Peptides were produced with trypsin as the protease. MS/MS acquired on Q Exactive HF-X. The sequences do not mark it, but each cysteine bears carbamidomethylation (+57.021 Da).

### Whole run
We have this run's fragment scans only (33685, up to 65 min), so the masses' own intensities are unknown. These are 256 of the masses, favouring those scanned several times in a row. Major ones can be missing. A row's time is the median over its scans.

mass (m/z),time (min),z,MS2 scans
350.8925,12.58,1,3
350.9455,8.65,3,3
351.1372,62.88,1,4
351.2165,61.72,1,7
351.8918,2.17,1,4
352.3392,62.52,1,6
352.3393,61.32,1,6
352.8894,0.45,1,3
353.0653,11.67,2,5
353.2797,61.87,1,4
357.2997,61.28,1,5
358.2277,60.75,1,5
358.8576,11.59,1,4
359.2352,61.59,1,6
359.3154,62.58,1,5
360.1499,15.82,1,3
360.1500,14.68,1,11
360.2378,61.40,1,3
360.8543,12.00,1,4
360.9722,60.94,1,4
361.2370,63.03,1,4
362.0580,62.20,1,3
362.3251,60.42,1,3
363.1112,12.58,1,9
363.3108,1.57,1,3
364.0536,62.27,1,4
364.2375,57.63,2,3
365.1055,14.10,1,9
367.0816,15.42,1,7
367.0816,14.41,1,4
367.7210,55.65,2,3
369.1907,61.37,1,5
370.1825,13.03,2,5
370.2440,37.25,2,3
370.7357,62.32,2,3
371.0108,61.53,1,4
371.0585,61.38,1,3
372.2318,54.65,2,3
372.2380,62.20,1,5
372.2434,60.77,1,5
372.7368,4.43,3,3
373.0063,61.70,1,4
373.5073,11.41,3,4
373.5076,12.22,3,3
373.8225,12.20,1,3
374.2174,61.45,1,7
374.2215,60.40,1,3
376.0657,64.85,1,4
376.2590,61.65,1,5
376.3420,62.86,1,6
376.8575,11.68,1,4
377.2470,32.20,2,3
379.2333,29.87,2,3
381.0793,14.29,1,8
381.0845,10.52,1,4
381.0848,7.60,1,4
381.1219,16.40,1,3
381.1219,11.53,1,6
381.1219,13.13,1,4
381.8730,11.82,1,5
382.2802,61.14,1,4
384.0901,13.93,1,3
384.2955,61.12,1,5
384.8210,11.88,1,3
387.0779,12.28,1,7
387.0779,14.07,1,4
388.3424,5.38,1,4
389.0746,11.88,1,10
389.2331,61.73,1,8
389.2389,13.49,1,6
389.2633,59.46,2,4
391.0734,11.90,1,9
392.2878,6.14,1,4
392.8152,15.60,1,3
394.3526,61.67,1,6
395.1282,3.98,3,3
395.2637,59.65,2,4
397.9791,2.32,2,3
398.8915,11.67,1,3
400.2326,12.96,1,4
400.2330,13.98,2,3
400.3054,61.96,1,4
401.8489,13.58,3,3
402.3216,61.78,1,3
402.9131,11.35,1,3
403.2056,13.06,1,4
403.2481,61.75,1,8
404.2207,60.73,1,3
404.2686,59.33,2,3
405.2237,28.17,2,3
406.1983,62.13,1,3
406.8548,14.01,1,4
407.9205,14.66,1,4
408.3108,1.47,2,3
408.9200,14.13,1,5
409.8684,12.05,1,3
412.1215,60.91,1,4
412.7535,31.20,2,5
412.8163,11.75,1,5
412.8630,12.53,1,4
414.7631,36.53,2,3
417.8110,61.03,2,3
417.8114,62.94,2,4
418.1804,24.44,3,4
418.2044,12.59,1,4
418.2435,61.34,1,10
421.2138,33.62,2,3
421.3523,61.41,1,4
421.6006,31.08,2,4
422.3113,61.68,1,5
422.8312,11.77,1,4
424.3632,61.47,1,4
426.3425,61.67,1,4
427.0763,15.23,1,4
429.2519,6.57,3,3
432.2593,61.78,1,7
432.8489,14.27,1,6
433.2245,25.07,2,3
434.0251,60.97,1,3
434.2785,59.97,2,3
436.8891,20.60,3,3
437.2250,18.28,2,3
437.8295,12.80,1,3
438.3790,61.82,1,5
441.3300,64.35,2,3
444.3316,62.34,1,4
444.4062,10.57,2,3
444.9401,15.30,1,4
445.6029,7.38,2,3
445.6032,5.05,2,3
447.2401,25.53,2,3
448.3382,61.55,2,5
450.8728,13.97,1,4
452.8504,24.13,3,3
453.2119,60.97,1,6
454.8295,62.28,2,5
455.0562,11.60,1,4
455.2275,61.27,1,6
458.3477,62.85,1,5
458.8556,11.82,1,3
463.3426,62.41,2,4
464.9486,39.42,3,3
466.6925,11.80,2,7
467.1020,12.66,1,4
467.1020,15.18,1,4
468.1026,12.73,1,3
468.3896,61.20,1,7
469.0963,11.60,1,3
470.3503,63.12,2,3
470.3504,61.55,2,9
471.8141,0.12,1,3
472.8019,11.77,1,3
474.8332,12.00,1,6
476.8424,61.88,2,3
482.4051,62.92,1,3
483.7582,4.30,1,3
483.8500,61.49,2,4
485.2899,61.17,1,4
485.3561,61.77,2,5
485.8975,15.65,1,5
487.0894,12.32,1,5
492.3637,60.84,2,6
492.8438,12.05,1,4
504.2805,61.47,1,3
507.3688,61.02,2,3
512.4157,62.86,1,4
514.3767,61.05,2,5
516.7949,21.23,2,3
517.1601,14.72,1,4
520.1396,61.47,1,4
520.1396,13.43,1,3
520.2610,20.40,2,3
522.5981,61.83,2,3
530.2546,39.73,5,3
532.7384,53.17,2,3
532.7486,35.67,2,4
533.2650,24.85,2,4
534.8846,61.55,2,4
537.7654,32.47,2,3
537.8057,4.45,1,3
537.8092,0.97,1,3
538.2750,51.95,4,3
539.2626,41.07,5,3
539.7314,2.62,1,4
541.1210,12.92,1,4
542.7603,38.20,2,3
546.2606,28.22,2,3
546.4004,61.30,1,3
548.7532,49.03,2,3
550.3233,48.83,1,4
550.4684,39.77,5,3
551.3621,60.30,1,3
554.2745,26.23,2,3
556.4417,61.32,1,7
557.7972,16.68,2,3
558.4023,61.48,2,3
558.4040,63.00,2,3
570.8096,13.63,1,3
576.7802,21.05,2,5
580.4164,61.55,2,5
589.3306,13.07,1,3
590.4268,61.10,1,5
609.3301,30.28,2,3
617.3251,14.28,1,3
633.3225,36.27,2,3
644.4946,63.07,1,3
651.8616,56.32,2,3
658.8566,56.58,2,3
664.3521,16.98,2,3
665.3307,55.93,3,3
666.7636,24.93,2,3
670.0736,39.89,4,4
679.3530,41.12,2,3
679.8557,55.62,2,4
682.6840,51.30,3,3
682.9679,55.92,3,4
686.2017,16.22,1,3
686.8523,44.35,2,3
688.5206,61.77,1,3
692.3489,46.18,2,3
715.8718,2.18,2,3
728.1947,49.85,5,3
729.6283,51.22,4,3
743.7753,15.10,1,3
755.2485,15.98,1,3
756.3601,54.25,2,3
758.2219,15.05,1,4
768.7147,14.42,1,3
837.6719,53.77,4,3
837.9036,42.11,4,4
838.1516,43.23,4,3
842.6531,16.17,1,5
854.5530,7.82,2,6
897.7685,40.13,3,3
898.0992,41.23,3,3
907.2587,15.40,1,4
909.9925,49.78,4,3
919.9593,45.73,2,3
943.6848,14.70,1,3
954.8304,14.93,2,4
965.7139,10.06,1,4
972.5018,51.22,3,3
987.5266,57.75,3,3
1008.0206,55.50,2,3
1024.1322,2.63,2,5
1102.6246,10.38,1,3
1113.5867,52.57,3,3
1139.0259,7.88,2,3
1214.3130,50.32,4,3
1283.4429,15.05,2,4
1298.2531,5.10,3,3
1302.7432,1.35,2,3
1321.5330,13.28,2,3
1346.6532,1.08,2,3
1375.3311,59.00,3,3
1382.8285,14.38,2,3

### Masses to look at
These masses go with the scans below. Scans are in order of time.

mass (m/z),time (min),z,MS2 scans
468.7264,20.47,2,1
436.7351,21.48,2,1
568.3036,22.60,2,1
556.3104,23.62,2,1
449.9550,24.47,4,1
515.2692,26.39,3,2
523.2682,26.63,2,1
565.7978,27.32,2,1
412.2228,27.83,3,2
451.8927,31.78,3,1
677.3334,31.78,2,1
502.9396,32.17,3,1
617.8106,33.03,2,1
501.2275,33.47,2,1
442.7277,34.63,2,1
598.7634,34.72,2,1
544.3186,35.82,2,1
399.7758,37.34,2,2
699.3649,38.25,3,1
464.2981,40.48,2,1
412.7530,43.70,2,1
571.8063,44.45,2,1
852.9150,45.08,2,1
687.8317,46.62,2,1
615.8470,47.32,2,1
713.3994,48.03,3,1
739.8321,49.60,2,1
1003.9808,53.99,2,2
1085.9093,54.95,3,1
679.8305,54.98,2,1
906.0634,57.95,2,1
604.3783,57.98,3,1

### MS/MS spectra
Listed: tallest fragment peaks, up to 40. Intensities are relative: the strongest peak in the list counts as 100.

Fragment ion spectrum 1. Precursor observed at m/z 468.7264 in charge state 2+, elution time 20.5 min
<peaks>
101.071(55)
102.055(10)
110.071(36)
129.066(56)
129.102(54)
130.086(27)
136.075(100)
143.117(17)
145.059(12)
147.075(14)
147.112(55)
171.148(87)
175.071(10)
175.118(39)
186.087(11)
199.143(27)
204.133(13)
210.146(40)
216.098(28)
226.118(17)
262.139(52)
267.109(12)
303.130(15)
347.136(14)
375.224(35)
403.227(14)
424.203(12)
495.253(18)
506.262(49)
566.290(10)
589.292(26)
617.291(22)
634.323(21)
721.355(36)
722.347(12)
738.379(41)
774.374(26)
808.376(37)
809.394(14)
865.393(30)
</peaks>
Likeliest peptide: AGSSQMLDK, probability 0.99
Fragment matches:
ion	m/z
y1+	147.112
y2+	262.139
y3+	375.224
y4+	506.262
y5+	634.323
y6+	721.355
y7+	808.376
b2+	129.066
b3+	216.098
b4+	303.130
y1-H2O+	129.102
y1-NH3+	130.086
y5-NH3+	617.291
y8-H2O++	424.203
a2+	101.071
GS internal	145.059
SS-CO internal	147.075
SS internal	175.071
SQM internal	347.136

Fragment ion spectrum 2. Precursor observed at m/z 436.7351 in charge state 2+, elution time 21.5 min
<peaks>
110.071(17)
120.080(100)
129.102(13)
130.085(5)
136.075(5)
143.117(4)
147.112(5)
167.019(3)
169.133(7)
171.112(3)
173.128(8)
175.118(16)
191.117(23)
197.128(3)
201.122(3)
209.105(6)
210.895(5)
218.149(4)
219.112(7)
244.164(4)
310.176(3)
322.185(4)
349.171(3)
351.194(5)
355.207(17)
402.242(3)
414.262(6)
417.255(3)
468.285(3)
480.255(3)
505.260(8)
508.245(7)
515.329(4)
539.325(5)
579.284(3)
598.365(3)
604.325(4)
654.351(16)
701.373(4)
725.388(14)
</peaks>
Likeliest peptide: FADAIHAK, probability 0.99
Fragment matches:
ion	m/z
y1+	147.112
y2+	218.149
y3+	355.207
y4+	468.285
y5+	539.325
y6+	654.351
y7+	725.388
b2+	219.112
y1-H2O+	129.102
y1-NH3+	130.085
y2-NH3+	201.122
a2+	191.117
AIH internal	322.185
immonium H	110.071
immonium F	120.080

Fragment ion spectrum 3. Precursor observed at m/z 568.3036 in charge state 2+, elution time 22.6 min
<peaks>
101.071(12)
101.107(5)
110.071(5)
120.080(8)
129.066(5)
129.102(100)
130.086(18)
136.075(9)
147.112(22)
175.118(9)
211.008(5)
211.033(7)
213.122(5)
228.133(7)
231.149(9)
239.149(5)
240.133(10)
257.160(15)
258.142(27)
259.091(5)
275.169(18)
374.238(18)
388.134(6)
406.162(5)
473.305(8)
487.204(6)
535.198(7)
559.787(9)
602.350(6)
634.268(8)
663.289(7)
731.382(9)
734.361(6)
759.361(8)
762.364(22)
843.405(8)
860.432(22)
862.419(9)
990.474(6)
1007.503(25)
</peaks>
Likeliest peptide: unassigned

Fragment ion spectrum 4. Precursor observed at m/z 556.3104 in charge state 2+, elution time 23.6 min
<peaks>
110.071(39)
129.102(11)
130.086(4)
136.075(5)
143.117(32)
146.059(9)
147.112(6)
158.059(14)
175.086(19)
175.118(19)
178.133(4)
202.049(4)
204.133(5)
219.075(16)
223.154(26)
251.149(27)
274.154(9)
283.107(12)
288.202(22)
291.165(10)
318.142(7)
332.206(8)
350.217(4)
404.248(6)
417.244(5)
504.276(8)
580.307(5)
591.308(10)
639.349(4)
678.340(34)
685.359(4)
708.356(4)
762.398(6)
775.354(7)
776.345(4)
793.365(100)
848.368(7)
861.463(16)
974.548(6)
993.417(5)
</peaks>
Likeliest peptide: HLVTEQLSGK, probability 0.99
Fragment matches:
ion	m/z
y1+	147.112
y2+	204.133
y3+	291.165
y4+	404.248
y7+	762.398
y8+	861.463
y9+	974.548
b2+	251.149
b3+	350.217
b5+	580.307
y1-H2O+	129.102
y1-NH3+	130.086
b3-H2O+	332.206
a2+	223.154
immonium H	110.071

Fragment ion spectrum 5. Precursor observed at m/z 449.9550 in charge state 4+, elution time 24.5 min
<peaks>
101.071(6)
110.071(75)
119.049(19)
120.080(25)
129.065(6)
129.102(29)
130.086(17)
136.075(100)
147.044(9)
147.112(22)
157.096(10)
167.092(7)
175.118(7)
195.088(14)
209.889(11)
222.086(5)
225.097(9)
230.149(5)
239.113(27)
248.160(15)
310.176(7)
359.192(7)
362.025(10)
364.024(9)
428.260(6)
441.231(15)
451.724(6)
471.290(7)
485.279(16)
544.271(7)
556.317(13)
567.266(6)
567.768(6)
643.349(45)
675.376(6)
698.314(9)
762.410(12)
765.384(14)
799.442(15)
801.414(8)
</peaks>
Likeliest peptide: YTHFDSGSHGFNAQTK, probability 0.90
Fragment matches:
ion	m/z
y1+	147.112
y2+	248.160
y7+	765.384
y8++	451.724
y11++	567.266
y13++	698.314
y1-H2O+	129.102
y1-NH3+	130.086
y2-H2O+	230.149
y3-NH3+	359.192
y5-NH3+	544.271
HG-CO internal	167.092
HG internal	195.088
SH internal	225.097
TH internal	239.113
immonium Q	101.071
immonium H	110.071
immonium F	120.080
immonium Y	136.075
y11++ 13C	567.768

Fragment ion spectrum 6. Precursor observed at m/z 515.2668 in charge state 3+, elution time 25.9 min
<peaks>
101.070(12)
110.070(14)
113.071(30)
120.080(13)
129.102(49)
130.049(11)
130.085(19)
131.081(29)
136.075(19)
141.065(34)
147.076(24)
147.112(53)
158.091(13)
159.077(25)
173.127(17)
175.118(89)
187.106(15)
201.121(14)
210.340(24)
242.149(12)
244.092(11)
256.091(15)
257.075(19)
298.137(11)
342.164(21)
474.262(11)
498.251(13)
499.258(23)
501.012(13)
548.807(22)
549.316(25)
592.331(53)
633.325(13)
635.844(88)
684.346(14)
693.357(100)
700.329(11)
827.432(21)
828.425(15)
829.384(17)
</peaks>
Likeliest peptide: GTDSSIRPQQALDR, probability 0.99
Fragment matches:
ion	m/z
y1+	175.118
y4+	474.262
y7+	827.432
y9++	548.807
y10++	592.331
y11++	635.844
y12++	693.357
b2+	159.077
y1-NH3+	158.091
y12-H2O++	684.346
b2-H2O+	141.065
b3-H2O+	256.091
b7-NH3+	700.329
a2+	131.081
SI-CO internal	173.127
SI internal	201.121
immonium Q	101.070

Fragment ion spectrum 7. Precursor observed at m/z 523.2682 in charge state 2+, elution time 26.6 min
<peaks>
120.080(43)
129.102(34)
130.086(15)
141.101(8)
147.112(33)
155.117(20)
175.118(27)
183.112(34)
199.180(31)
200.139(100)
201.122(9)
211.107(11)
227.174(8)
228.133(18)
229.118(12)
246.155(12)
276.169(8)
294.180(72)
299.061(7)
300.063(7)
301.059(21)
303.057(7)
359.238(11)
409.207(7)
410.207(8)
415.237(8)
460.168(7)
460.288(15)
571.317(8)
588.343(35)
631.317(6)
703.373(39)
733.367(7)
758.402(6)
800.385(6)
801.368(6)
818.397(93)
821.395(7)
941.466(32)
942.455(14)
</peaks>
Likeliest peptide: NLDDQTIAR, probability 0.99
Fragment matches:
ion	m/z
y1+	175.118
y2+	246.155
y3+	359.238
y4+	460.288
y5+	588.343
y6+	703.373
y7+	818.397
b2+	228.133
y5-NH3+	571.317
y7-NH3+	801.368
b2-NH3+	211.107
a2+	200.139
LD-CO internal	201.122
LD internal	229.118
DDQT internal	460.168

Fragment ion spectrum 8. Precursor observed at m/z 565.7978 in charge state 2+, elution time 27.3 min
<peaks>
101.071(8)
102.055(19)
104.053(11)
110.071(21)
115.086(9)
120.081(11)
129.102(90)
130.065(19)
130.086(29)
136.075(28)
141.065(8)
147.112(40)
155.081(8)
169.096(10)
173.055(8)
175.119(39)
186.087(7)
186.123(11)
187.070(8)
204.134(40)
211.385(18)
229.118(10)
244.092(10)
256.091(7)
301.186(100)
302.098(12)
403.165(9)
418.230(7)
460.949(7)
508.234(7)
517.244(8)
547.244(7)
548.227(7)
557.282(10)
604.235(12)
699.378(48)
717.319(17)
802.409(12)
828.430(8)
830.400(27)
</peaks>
Likeliest peptide: KGECELIPGK, probability 0.99
Fragment matches:
ion	m/z
y1+	147.112
y2+	204.134
y3+	301.186
b2+	186.123
b5+	604.235
b6+	717.319
b7+	830.400
y1-H2O+	129.102
y1-NH3+	130.086
b2-NH3+	169.096
a7+	802.409
prec-NH3++	557.282
CEL internal	403.165
immonium E	102.055

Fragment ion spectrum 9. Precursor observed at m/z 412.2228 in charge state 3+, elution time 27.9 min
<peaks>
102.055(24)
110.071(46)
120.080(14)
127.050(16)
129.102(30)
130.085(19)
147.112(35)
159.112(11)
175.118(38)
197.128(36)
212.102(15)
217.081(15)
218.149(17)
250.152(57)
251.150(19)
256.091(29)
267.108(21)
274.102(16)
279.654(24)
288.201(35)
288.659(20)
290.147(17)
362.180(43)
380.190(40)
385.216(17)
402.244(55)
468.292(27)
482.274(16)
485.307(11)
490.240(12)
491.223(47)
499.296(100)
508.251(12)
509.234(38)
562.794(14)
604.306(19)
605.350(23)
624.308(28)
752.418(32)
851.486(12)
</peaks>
Likeliest peptide: EIHEINPNLR, probability 0.99
Fragment matches:
ion	m/z
y1+	175.118
y2+	288.201
y3+	402.244
y4+	499.296
y4++	250.152
b3+	380.190
b4+	509.234
y3-NH3+	385.216
y4-NH3+	482.274
b3-H2O+	362.180
b4-H2O+	491.223
b5-H2O+	604.306
a1+	102.055
NP internal	212.102
IH internal	251.150
HE internal	267.108
immonium H	110.071

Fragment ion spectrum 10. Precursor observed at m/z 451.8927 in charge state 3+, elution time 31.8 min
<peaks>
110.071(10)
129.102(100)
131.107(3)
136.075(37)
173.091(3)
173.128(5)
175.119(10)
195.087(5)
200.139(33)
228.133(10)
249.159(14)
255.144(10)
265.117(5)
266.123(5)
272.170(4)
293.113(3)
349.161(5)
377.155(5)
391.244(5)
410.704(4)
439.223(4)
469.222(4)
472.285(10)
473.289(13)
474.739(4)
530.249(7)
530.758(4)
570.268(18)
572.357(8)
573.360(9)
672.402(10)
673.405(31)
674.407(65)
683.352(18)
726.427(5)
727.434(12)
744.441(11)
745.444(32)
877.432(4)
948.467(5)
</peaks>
Likeliest peptide: LYEAGHITYMR, probability 0.99
Fragment matches:
ion	m/z
y1+	175.119
y3+	469.222
y4+	570.268
y5+	683.352
y7+	877.432
y7++	439.223
y8+	948.467
y8++	474.739
y9-H2O++	530.249
a2+	249.159
AGH internal	266.123
immonium H	110.071
immonium Y	136.075

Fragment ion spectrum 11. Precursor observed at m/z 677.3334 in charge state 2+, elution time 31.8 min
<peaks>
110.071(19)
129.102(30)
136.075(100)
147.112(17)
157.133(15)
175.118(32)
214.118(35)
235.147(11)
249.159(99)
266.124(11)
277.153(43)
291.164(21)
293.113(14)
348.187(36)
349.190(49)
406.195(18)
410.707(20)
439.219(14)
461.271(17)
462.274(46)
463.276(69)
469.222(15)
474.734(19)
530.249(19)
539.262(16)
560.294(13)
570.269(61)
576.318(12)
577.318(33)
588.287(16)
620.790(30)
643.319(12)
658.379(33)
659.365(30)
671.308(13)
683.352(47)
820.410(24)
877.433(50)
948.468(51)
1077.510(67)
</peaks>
The same neutral mass as scan 10, in a different charge state and at about the same time. Recurring here: scan 10's y1+, y3+, y4+, y5+, y7+, y7++, y8+ and y8++.
Likeliest peptide: LYEAGHITYMR, probability 0.99
Fragment matches:
ion	m/z
y1+	175.118
y3+	469.222
y4+	570.269
y5+	683.352
y6+	820.410
y6++	410.707
y7+	877.433
y7++	439.219
y8+	948.468
y8++	474.734
y9+	1077.510
y9++	539.262
y10++	620.790
b2+	277.153
b3+	406.195
b6+	671.308
y9-H2O++	530.249
a2+	249.159
a6+	643.319
AGH internal	266.124
YE internal	293.113
immonium H	110.071
immonium Y	136.075

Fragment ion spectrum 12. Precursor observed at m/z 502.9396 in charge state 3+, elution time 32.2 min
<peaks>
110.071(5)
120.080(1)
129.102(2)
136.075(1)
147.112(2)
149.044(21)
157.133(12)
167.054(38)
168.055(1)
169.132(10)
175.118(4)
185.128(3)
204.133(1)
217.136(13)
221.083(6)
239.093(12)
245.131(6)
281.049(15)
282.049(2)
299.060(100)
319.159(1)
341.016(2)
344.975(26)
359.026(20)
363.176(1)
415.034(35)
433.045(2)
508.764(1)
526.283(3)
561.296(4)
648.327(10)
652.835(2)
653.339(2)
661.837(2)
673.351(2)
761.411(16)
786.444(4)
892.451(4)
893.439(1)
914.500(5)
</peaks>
Likeliest peptide: AIEAAHQLQEQLR, probability 0.90
Fragment matches:
ion	m/z
y1+	175.118
y5+	673.351
y6+	786.444
y7+	914.500
y8++	526.283
y11++	661.837
b2+	185.128
y11-H2O++	652.835
a2+	157.133
immonium H	110.071
y11-H2O++ 13C	653.339

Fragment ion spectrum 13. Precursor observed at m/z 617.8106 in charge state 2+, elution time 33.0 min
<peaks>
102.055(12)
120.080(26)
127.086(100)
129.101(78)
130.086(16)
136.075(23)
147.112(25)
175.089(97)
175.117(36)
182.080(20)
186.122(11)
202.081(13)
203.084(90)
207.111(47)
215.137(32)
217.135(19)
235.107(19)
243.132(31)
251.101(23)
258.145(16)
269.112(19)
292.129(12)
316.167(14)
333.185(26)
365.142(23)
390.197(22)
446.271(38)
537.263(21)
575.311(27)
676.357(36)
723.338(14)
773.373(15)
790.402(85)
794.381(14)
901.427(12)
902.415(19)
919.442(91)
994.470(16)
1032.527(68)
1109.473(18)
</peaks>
Likeliest peptide: AMLENTELSAR, probability 0.99
Fragment matches:
ion	m/z
y1+	175.117
y3+	333.185
y4+	446.271
y5+	575.311
y6+	676.357
y7+	790.402
y8+	919.442
y9+	1032.527
b2+	203.084
b3+	316.167
b8+	902.415
y7-NH3+	773.373
y8-H2O+	901.427
a2+	175.089
LE-CO internal	215.137
LE internal	243.132
immonium E	102.055

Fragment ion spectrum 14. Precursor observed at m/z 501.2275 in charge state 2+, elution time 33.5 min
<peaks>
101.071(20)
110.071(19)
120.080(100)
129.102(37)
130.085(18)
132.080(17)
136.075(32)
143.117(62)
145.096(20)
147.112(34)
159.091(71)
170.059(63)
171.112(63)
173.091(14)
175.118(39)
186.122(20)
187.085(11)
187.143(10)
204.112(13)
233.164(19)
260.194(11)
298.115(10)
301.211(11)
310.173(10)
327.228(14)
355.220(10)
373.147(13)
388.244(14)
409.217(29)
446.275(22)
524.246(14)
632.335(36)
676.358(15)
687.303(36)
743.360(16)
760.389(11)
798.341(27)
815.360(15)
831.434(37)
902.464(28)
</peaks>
Likeliest peptide: WQYDYAR, probability 0.99
Fragment matches:
ion	m/z
y1+	175.118
y3+	409.217
y4+	524.246
y5+	687.303
y6+	815.360
y6-NH3+	798.341
b2-NH3+	298.115
immonium Q	101.071
immonium Y	136.075
immonium W	159.091
Probably mixed in: VAAQGEWLK (2+), giving y1+ 147.112, b2+ 171.112, y2+ 260.194, y3+ 446.275, y5+ 632.335, y6+ 760.389, y7+ 831.434, y8+ 902.464

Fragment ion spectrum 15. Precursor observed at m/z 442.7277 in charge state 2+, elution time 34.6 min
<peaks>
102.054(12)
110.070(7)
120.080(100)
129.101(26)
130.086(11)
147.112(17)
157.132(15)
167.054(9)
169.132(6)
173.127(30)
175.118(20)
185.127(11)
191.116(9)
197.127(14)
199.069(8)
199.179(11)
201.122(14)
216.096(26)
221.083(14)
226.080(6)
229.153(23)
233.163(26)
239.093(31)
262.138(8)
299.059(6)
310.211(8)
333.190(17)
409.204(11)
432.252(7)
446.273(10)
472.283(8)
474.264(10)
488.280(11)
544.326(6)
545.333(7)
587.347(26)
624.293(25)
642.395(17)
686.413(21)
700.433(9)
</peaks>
Likeliest peptide: FITNFDK, probability 0.75
Fragment matches:
ion	m/z
y1+	147.112
y2+	262.138
y3+	409.204
y5+	624.293
y1-H2O+	129.101
y1-NH3+	130.086
a2+	233.163
immonium F	120.080

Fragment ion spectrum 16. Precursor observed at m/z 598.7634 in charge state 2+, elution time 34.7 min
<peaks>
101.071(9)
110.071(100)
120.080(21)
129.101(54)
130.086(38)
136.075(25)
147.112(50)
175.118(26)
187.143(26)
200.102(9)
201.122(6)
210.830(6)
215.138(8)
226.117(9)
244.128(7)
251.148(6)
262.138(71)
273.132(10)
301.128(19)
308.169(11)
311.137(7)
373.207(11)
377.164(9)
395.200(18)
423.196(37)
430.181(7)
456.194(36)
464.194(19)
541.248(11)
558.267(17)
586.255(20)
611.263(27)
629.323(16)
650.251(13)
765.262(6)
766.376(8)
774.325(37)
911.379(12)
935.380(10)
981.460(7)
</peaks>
Likeliest peptide: DGLHYFSDDK, probability 0.99
Fragment matches:
ion	m/z
y1+	147.112
y2+	262.138
y3+	377.164
y4+	464.194
y5+	611.263
y6+	774.325
y7+	911.379
y7++	456.194
y9++	541.248
b4+	423.196
b5+	586.255
b8+	935.380
y1-H2O+	129.101
y1-NH3+	130.086
y2-H2O+	244.128
a4+	395.200
LH internal	251.148
HY-CO internal	273.132
HY internal	301.128
GLH internal	308.169
YF internal	311.137
immonium H	110.071
immonium F	120.080
immonium Y	136.075

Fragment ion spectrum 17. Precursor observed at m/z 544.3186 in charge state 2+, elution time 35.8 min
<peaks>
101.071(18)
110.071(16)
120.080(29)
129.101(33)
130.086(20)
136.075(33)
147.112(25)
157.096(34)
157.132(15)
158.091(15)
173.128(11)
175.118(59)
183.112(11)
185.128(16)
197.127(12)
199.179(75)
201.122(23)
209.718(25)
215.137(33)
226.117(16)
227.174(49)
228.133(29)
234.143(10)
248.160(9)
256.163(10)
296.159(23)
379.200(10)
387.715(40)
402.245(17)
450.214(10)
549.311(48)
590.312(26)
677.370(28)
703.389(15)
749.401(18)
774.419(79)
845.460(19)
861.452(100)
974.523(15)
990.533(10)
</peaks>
Likeliest peptide: ILSPQFVQR, probability 0.99
Fragment matches:
ion	m/z
y1+	175.118
y3+	402.245
y4+	549.311
y5+	677.370
y6+	774.419
y6++	387.715
y7+	861.452
b2+	227.174
y1-NH3+	158.091
y6-NH3++	379.200
a2+	199.179
LS-CO internal	173.128
LS-H2O internal	183.112
LS internal	201.122
PQ internal	226.117
VQ internal	228.133
immonium Q	101.071
immonium F	120.080

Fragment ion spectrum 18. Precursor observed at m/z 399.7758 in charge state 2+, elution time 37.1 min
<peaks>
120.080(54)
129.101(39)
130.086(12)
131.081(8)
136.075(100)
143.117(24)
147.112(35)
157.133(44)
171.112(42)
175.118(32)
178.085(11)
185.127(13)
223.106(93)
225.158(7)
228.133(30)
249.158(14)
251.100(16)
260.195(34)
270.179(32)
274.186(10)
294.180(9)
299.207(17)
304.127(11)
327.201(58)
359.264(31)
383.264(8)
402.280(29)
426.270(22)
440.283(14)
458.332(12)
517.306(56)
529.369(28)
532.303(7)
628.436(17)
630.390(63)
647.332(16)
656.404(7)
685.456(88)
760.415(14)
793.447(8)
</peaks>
Likeliest peptide: IGVAVVLK, probability 0.99
Fragment matches:
ion	m/z
y1+	147.112
y2+	260.195
y3+	359.264
y4+	458.332
y5+	529.369
y6+	628.436
y7+	685.456
b2+	171.112
b3+	270.179
b5+	440.283
y1-H2O+	129.101
y1-NH3+	130.086
a2+	143.117
GVA internal	228.133
GVAV internal	327.201
AVVL internal	383.264

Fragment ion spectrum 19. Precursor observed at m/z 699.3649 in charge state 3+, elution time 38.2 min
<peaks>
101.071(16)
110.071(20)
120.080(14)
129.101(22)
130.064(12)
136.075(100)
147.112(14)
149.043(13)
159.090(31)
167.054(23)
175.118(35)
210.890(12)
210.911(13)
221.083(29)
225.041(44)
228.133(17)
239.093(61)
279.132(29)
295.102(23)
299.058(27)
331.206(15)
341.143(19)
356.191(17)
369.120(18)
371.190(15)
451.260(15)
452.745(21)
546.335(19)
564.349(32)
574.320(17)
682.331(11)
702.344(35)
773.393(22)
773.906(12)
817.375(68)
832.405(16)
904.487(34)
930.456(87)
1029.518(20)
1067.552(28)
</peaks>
Likeliest peptide: VLHTLPQDYVIDNQEGVR, probability 0.99
Fragment matches:
ion	m/z
y1+	175.118
y3+	331.206
y6+	702.344
y7+	817.375
y8+	930.456
y9+	1029.518
b4+	451.260
b5+	564.349
b8+	904.487
b8++	452.745
b9+	1067.552
b5-H2O+	546.335
PQD internal	341.143
immonium Q	101.071
immonium H	110.071
immonium Y	136.075

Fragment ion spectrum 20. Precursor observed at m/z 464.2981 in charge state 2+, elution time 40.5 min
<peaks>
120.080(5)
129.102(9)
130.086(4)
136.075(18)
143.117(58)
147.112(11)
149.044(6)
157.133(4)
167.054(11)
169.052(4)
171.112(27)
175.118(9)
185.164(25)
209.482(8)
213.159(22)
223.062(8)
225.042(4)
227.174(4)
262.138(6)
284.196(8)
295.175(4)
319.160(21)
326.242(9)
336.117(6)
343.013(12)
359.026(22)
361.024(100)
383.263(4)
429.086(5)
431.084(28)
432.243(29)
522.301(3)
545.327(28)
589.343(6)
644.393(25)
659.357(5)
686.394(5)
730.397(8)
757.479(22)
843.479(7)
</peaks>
Likeliest peptide: AVIVILGDK, probability 0.99
Fragment matches:
ion	m/z
y1+	147.112
y2+	262.138
y3+	319.160
y4+	432.243
y5+	545.327
y6+	644.393
y7+	757.479
b2+	171.112
b3+	284.196
b4+	383.263
y1-H2O+	129.102
y1-NH3+	130.086
a2+	143.117
VI-CO internal	185.164
VI internal	213.159
IL internal	227.174
IVI internal	326.242

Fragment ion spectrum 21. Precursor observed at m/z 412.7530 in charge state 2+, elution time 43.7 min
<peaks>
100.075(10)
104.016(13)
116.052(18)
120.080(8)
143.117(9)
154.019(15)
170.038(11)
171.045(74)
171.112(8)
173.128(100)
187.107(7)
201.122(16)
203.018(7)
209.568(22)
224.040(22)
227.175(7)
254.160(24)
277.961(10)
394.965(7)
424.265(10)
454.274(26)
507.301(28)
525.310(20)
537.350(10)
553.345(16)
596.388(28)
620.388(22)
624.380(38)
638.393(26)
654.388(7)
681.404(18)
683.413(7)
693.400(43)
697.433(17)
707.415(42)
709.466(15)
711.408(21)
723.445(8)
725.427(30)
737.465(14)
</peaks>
Likeliest peptide: VTAVHVAK, probability 0.95
Fragment matches:
ion	m/z
y4+	454.274
y5+	553.345
y6+	624.380
y7+	725.427
b2+	201.122
y7-H2O+	707.415
a2+	173.128

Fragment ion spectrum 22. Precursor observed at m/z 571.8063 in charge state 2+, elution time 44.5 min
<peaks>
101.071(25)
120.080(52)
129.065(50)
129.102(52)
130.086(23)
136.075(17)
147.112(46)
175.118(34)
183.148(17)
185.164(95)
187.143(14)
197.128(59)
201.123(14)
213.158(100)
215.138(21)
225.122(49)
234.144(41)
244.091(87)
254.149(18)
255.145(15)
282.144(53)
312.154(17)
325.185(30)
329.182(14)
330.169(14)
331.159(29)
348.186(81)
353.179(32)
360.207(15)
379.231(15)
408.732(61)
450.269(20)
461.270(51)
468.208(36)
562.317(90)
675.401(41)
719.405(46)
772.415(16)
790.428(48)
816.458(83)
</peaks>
Likeliest peptide: (pyro)-QIGADLTINSK, probability 0.99
Fragment matches:
ion	m/z
y1+	147.112
y2+	234.144
y3+	348.186
y4+	461.270
y5+	562.317
y6+	675.401
y7+	790.428
b2+	225.122
b3+	282.144
b4+	353.179
b5+	468.208
y1-H2O+	129.102
y1-NH3+	130.086
y3-NH3+	331.159
y7-H2O+	772.415
a2+	197.128
a3+	254.149
a4+	325.185
GA internal	129.065
LT-CO internal	187.143
LT internal	215.138
GAD internal	244.091
TIN internal	329.182
immonium Q	101.071

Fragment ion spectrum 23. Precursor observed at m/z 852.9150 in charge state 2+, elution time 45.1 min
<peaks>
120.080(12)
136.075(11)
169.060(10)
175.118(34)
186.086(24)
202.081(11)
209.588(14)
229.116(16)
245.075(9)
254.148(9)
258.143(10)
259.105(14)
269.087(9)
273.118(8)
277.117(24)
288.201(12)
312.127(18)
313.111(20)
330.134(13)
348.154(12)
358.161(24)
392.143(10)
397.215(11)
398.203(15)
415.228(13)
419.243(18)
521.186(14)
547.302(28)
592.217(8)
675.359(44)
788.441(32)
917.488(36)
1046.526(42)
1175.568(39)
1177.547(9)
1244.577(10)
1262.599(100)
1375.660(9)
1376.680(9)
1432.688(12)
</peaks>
Likeliest peptide: no reliable match

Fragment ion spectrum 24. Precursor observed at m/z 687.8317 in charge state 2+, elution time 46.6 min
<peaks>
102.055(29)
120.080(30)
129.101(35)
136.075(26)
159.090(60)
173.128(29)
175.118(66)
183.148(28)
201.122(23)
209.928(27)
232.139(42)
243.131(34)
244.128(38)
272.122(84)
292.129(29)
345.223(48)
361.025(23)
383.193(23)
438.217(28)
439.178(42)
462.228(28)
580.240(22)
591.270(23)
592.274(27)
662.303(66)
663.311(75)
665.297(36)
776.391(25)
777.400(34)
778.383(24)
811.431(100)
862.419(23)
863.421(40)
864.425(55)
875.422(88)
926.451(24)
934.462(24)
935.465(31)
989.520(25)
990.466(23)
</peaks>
Likeliest peptide: DGVLDPLDVM(ox)ER, probability 0.99
Fragment matches:
ion	m/z
y1+	175.118
y5+	665.297
y6+	778.383
y7+	875.422
y7++	438.217
y8+	990.466
b3+	272.122
y7-CH4SO+	811.431
y8-CH4SO+	926.451
a3+	244.128
immonium E	102.055

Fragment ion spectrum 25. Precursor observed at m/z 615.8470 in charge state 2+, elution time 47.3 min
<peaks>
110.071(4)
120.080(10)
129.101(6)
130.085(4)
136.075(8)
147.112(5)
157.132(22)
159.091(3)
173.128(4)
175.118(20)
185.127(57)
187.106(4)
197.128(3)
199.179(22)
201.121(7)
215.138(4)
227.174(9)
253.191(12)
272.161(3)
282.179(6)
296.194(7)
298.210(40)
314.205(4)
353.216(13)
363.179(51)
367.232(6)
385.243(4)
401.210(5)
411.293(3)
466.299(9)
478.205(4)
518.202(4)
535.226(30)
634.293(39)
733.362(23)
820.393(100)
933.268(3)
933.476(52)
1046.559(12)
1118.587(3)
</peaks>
Likeliest peptide: LAIISVVGDGMR, probability 0.99
Fragment matches:
ion	m/z
y1+	175.118
y3+	363.179
y4+	478.205
y5+	535.226
y6+	634.293
y7+	733.362
y8+	820.393
y9+	933.476
y10+	1046.559
b2+	185.127
b3+	298.210
b4+	411.293
y5-NH3+	518.202
a2+	157.132
IS-CO internal	173.128
SV internal	187.106
II-CO internal	199.179
IS internal	201.121
II internal	227.174
IIS-H2O internal	296.194
IIS internal	314.205
AIIS internal	385.243

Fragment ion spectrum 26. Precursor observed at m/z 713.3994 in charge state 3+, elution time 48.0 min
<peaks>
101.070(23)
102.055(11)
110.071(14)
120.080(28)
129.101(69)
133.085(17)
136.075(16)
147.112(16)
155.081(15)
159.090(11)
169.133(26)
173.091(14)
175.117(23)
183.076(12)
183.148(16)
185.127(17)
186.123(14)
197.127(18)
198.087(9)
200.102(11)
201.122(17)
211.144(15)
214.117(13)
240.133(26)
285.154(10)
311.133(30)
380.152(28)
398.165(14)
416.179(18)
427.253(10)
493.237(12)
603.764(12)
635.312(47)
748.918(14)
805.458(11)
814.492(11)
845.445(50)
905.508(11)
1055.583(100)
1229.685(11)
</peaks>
Likeliest peptide: EAQSLLALEKPLPLPAYER, probability 0.90
Fragment matches:
ion	m/z
y1+	175.117
y5+	635.312
y7+	845.445
y9+	1055.583
y13++	748.918
y14++	805.458
y16++	905.508
b4+	416.179
b2-H2O+	183.076
b3-H2O+	311.133
b4-H2O+	398.165
a1+	102.055
a2+	173.091
PL-CO internal	183.148
LA internal	185.127
AQ internal	200.102
SL internal	201.122
PL internal	211.144
LALE internal	427.253
immonium Q	101.070
immonium Y	136.075

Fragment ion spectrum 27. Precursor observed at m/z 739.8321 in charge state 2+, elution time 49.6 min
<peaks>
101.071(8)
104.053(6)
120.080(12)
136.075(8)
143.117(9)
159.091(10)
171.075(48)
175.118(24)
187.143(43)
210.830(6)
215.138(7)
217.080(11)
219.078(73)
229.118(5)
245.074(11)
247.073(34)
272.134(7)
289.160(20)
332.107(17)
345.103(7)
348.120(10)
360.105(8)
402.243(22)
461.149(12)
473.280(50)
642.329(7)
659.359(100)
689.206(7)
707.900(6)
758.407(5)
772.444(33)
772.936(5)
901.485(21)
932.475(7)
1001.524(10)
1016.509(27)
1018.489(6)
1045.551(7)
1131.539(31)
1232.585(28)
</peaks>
Likeliest peptide: DMTDDEIWALNR, probability 0.99
Fragment matches:
ion	m/z
y1+	175.118
y2+	289.160
y3+	402.243
y4+	473.280
y5+	659.359
y6+	772.444
y7+	901.485
y8+	1016.509
y9+	1131.539
y10+	1232.585
b2+	247.073
b3+	348.120
y2-NH3+	272.134
y5-NH3+	642.329
b6-H2O+	689.206
a2+	219.078
TD internal	217.080
DE internal	245.074
TDD internal	332.107
DDE internal	360.105
TDDE internal	461.149
immonium M	104.053
immonium W	159.091

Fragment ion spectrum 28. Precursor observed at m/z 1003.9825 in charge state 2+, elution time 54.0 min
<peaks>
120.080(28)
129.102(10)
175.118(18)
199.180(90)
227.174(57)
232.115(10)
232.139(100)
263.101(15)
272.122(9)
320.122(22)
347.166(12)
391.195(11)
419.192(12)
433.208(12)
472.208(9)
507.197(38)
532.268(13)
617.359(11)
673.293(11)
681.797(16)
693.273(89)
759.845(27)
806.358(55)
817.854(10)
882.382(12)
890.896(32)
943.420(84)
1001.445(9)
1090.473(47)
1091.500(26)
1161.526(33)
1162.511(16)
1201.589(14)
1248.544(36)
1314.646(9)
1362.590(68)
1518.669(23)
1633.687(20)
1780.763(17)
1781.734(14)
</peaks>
Likeliest peptide: IIFDGVNSAFHLWCN(deam)GR, probability 0.99
Fragment matches:
ion	m/z
y1+	175.118
y2+	232.139
y3+	347.166
y4+	507.197
y5+	693.273
y6+	806.358
y7+	943.420
y8+	1090.473
y9+	1161.526
y10+	1248.544
y11+	1362.590
y11++	681.797
y13+	1518.669
y13++	759.845
y14+	1633.687
y15+	1780.763
y15++	890.896
b2+	227.174
b11+	1201.589
y11-NH3++	673.293
y15-NH3++	882.382
a2+	199.180
FD internal	263.101
DGV internal	272.122
FDG internal	320.122
FDGV internal	419.192
IFDG internal	433.208
immonium F	120.080

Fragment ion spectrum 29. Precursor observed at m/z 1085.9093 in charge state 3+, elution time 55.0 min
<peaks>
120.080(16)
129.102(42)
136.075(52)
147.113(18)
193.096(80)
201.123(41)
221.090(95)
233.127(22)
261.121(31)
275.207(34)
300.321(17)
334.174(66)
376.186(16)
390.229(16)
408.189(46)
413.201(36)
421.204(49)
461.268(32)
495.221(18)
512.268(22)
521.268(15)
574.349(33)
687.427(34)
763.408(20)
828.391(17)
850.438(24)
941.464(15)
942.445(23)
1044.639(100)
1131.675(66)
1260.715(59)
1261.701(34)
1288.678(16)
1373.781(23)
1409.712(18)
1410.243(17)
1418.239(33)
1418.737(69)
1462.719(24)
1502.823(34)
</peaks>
Likeliest peptide: GYLSPYFINKPETGSVELESPFILLADKK, probability 0.99
Fragment matches:
ion	m/z
y1+	147.113
y2+	275.207
y3+	390.229
y4+	461.268
y5+	574.349
y6+	687.427
y9+	1044.639
y10+	1131.675
y11+	1260.715
y12+	1373.781
y13+	1502.823
y25++	1418.239
b2+	221.090
b3+	334.174
b4+	421.204
b7+	828.391
b8+	941.464
b12+	1409.712
y1-H2O+	129.102
a2+	193.096
LS internal	201.123
PY-CO internal	233.127
PY internal	261.121
PYF internal	408.189
SPYF internal	495.221
PYFI internal	521.268
PYFINK internal	763.408
immonium F	120.080
immonium Y	136.075
y25++ 13C	1418.737

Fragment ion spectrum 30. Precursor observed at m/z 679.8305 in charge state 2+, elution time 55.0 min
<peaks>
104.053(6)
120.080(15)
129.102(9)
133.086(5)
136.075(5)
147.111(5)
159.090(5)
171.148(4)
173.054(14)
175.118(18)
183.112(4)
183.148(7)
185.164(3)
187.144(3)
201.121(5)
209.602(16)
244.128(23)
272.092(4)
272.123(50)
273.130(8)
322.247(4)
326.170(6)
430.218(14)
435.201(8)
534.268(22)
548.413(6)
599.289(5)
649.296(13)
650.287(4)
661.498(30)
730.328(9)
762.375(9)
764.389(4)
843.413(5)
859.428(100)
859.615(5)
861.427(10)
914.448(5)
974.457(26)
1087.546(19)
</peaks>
Relative to scan 24, the neutral mass is about 16.00 Da lighter. Shared peaks include scan 24's b3+ and y1+. Moved by the same mass, divided by the ion's charge: scan 24's y5+ to 649.296, y6+ to 762.375, y7+ to 859.428, y7++ to 430.218, y8+ to 974.457.
Likeliest peptide: DGVLDPLDVMER, probability 0.90
Fragment matches:
ion	m/z
y1+	175.118
y3+	435.201
y4+	534.268
y5+	649.296
y6+	762.375
y7+	859.428
y7++	430.218
y8+	974.457
y9+	1087.546
b2+	173.054
b3+	272.123
a3+	244.128
LDP internal	326.170
immonium M	104.053

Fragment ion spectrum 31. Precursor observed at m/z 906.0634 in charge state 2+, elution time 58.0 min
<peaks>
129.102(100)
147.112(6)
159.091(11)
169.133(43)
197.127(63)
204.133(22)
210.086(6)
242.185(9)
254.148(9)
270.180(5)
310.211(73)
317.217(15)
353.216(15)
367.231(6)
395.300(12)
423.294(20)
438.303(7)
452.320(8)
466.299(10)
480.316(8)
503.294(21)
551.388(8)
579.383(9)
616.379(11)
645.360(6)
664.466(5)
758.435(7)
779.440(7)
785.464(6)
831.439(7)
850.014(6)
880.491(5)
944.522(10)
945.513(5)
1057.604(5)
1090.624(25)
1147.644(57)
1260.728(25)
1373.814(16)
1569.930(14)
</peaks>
Likeliest peptide: IKPVLLGPLTYLWLGK, probability 0.99
Fragment matches:
ion	m/z
y1+	147.112
y2+	204.133
y3+	317.217
y4+	503.294
y5+	616.379
y6+	779.440
y7+	880.491
y9+	1090.624
y10+	1147.644
y11+	1260.728
y12+	1373.814
y14+	1569.930
y14++	785.464
b2+	242.185
b4+	438.303
b5+	551.388
b6+	664.466
y1-H2O+	129.102
PVL internal	310.211
PVLL internal	423.294
PVLLG internal	480.316
immonium W	159.091

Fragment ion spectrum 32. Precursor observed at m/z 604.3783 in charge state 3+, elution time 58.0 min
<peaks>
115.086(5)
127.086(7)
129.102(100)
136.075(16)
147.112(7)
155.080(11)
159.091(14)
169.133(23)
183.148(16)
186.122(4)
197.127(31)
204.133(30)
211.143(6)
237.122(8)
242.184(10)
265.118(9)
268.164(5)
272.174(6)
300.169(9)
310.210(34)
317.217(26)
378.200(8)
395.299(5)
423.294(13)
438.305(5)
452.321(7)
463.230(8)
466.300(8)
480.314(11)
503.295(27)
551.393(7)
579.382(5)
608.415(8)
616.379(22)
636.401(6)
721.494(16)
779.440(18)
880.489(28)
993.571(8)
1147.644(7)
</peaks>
Same neutral mass as scan 31, in a different charge state and at about the same time. Recurring here: scan 31's y1+, y2+, y3+, y4+, y5+, y6+, y7+ and y10+.
Likeliest peptide: IKPVLLGPLTYLWLGK, probability 0.99
Fragment matches:
ion	m/z
y1+	147.112
y2+	204.133
y3+	317.217
y4+	503.295
y5+	616.379
y6+	779.440
y7+	880.489
y8+	993.571
y10+	1147.644
b2+	242.184
b4+	438.305
b5+	551.393
b7+	721.494
y1-H2O+	129.102
y2-H2O+	186.122
b4-NH3++	211.143
GP-CO internal	127.086
GP internal	155.080
PV-CO internal	169.133
PV internal	197.127
TY-CO internal	237.122
TY internal	265.118
LGP internal	268.164
LW-CO internal	272.174
LW internal	300.169
PVL internal	310.210
LTY internal	378.200
PVLL internal	423.294
YLW internal	463.230
PVLLG internal	480.314
immonium Y	136.075
immonium W	159.091

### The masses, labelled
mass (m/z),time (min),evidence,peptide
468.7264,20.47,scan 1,AGSSQMLDK
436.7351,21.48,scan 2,FADAIHAK
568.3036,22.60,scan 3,no label
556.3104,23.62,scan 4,HLVTEQLSGK
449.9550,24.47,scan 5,YTHFDSGSHGFNAQTK
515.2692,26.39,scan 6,GTDSSIRPQQALDR
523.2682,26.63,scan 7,NLDDQTIAR
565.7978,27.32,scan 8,KGECELIPGK
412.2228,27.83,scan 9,EIHEINPNLR
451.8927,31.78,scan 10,LYEAGHITYMR
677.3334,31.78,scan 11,LYEAGHITYMR
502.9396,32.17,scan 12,AIEAAHQLQEQLR
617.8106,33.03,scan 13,AMLENTELSAR
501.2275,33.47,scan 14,WQYDYAR
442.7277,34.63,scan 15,FITNFDK (uncertain)
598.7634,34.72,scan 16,DGLHYFSDDK
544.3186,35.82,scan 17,ILSPQFVQR
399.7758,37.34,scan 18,IGVAVVLK
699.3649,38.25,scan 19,VLHTLPQDYVIDNQEGVR
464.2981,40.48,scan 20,AVIVILGDK
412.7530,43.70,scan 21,VTAVHVAK
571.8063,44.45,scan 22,(pyro)-QIGADLTINSK
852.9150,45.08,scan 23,no label
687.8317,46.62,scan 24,DGVLDPLDVM(ox)ER
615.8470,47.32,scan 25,LAIISVVGDGMR
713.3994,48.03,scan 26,EAQSLLALEKPLPLPAYER
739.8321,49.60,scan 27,DMTDDEIWALNR
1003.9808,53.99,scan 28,IIFDGVNSAFHLWCN(deam)GR
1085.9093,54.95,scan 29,GYLSPYFINKPETGSVELESPFILLADKK
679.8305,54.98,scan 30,DGVLDPLDVMER
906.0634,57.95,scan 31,IKPVLLGPLTYLWLGK
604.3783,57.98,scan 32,IKPVLLGPLTYLWLGK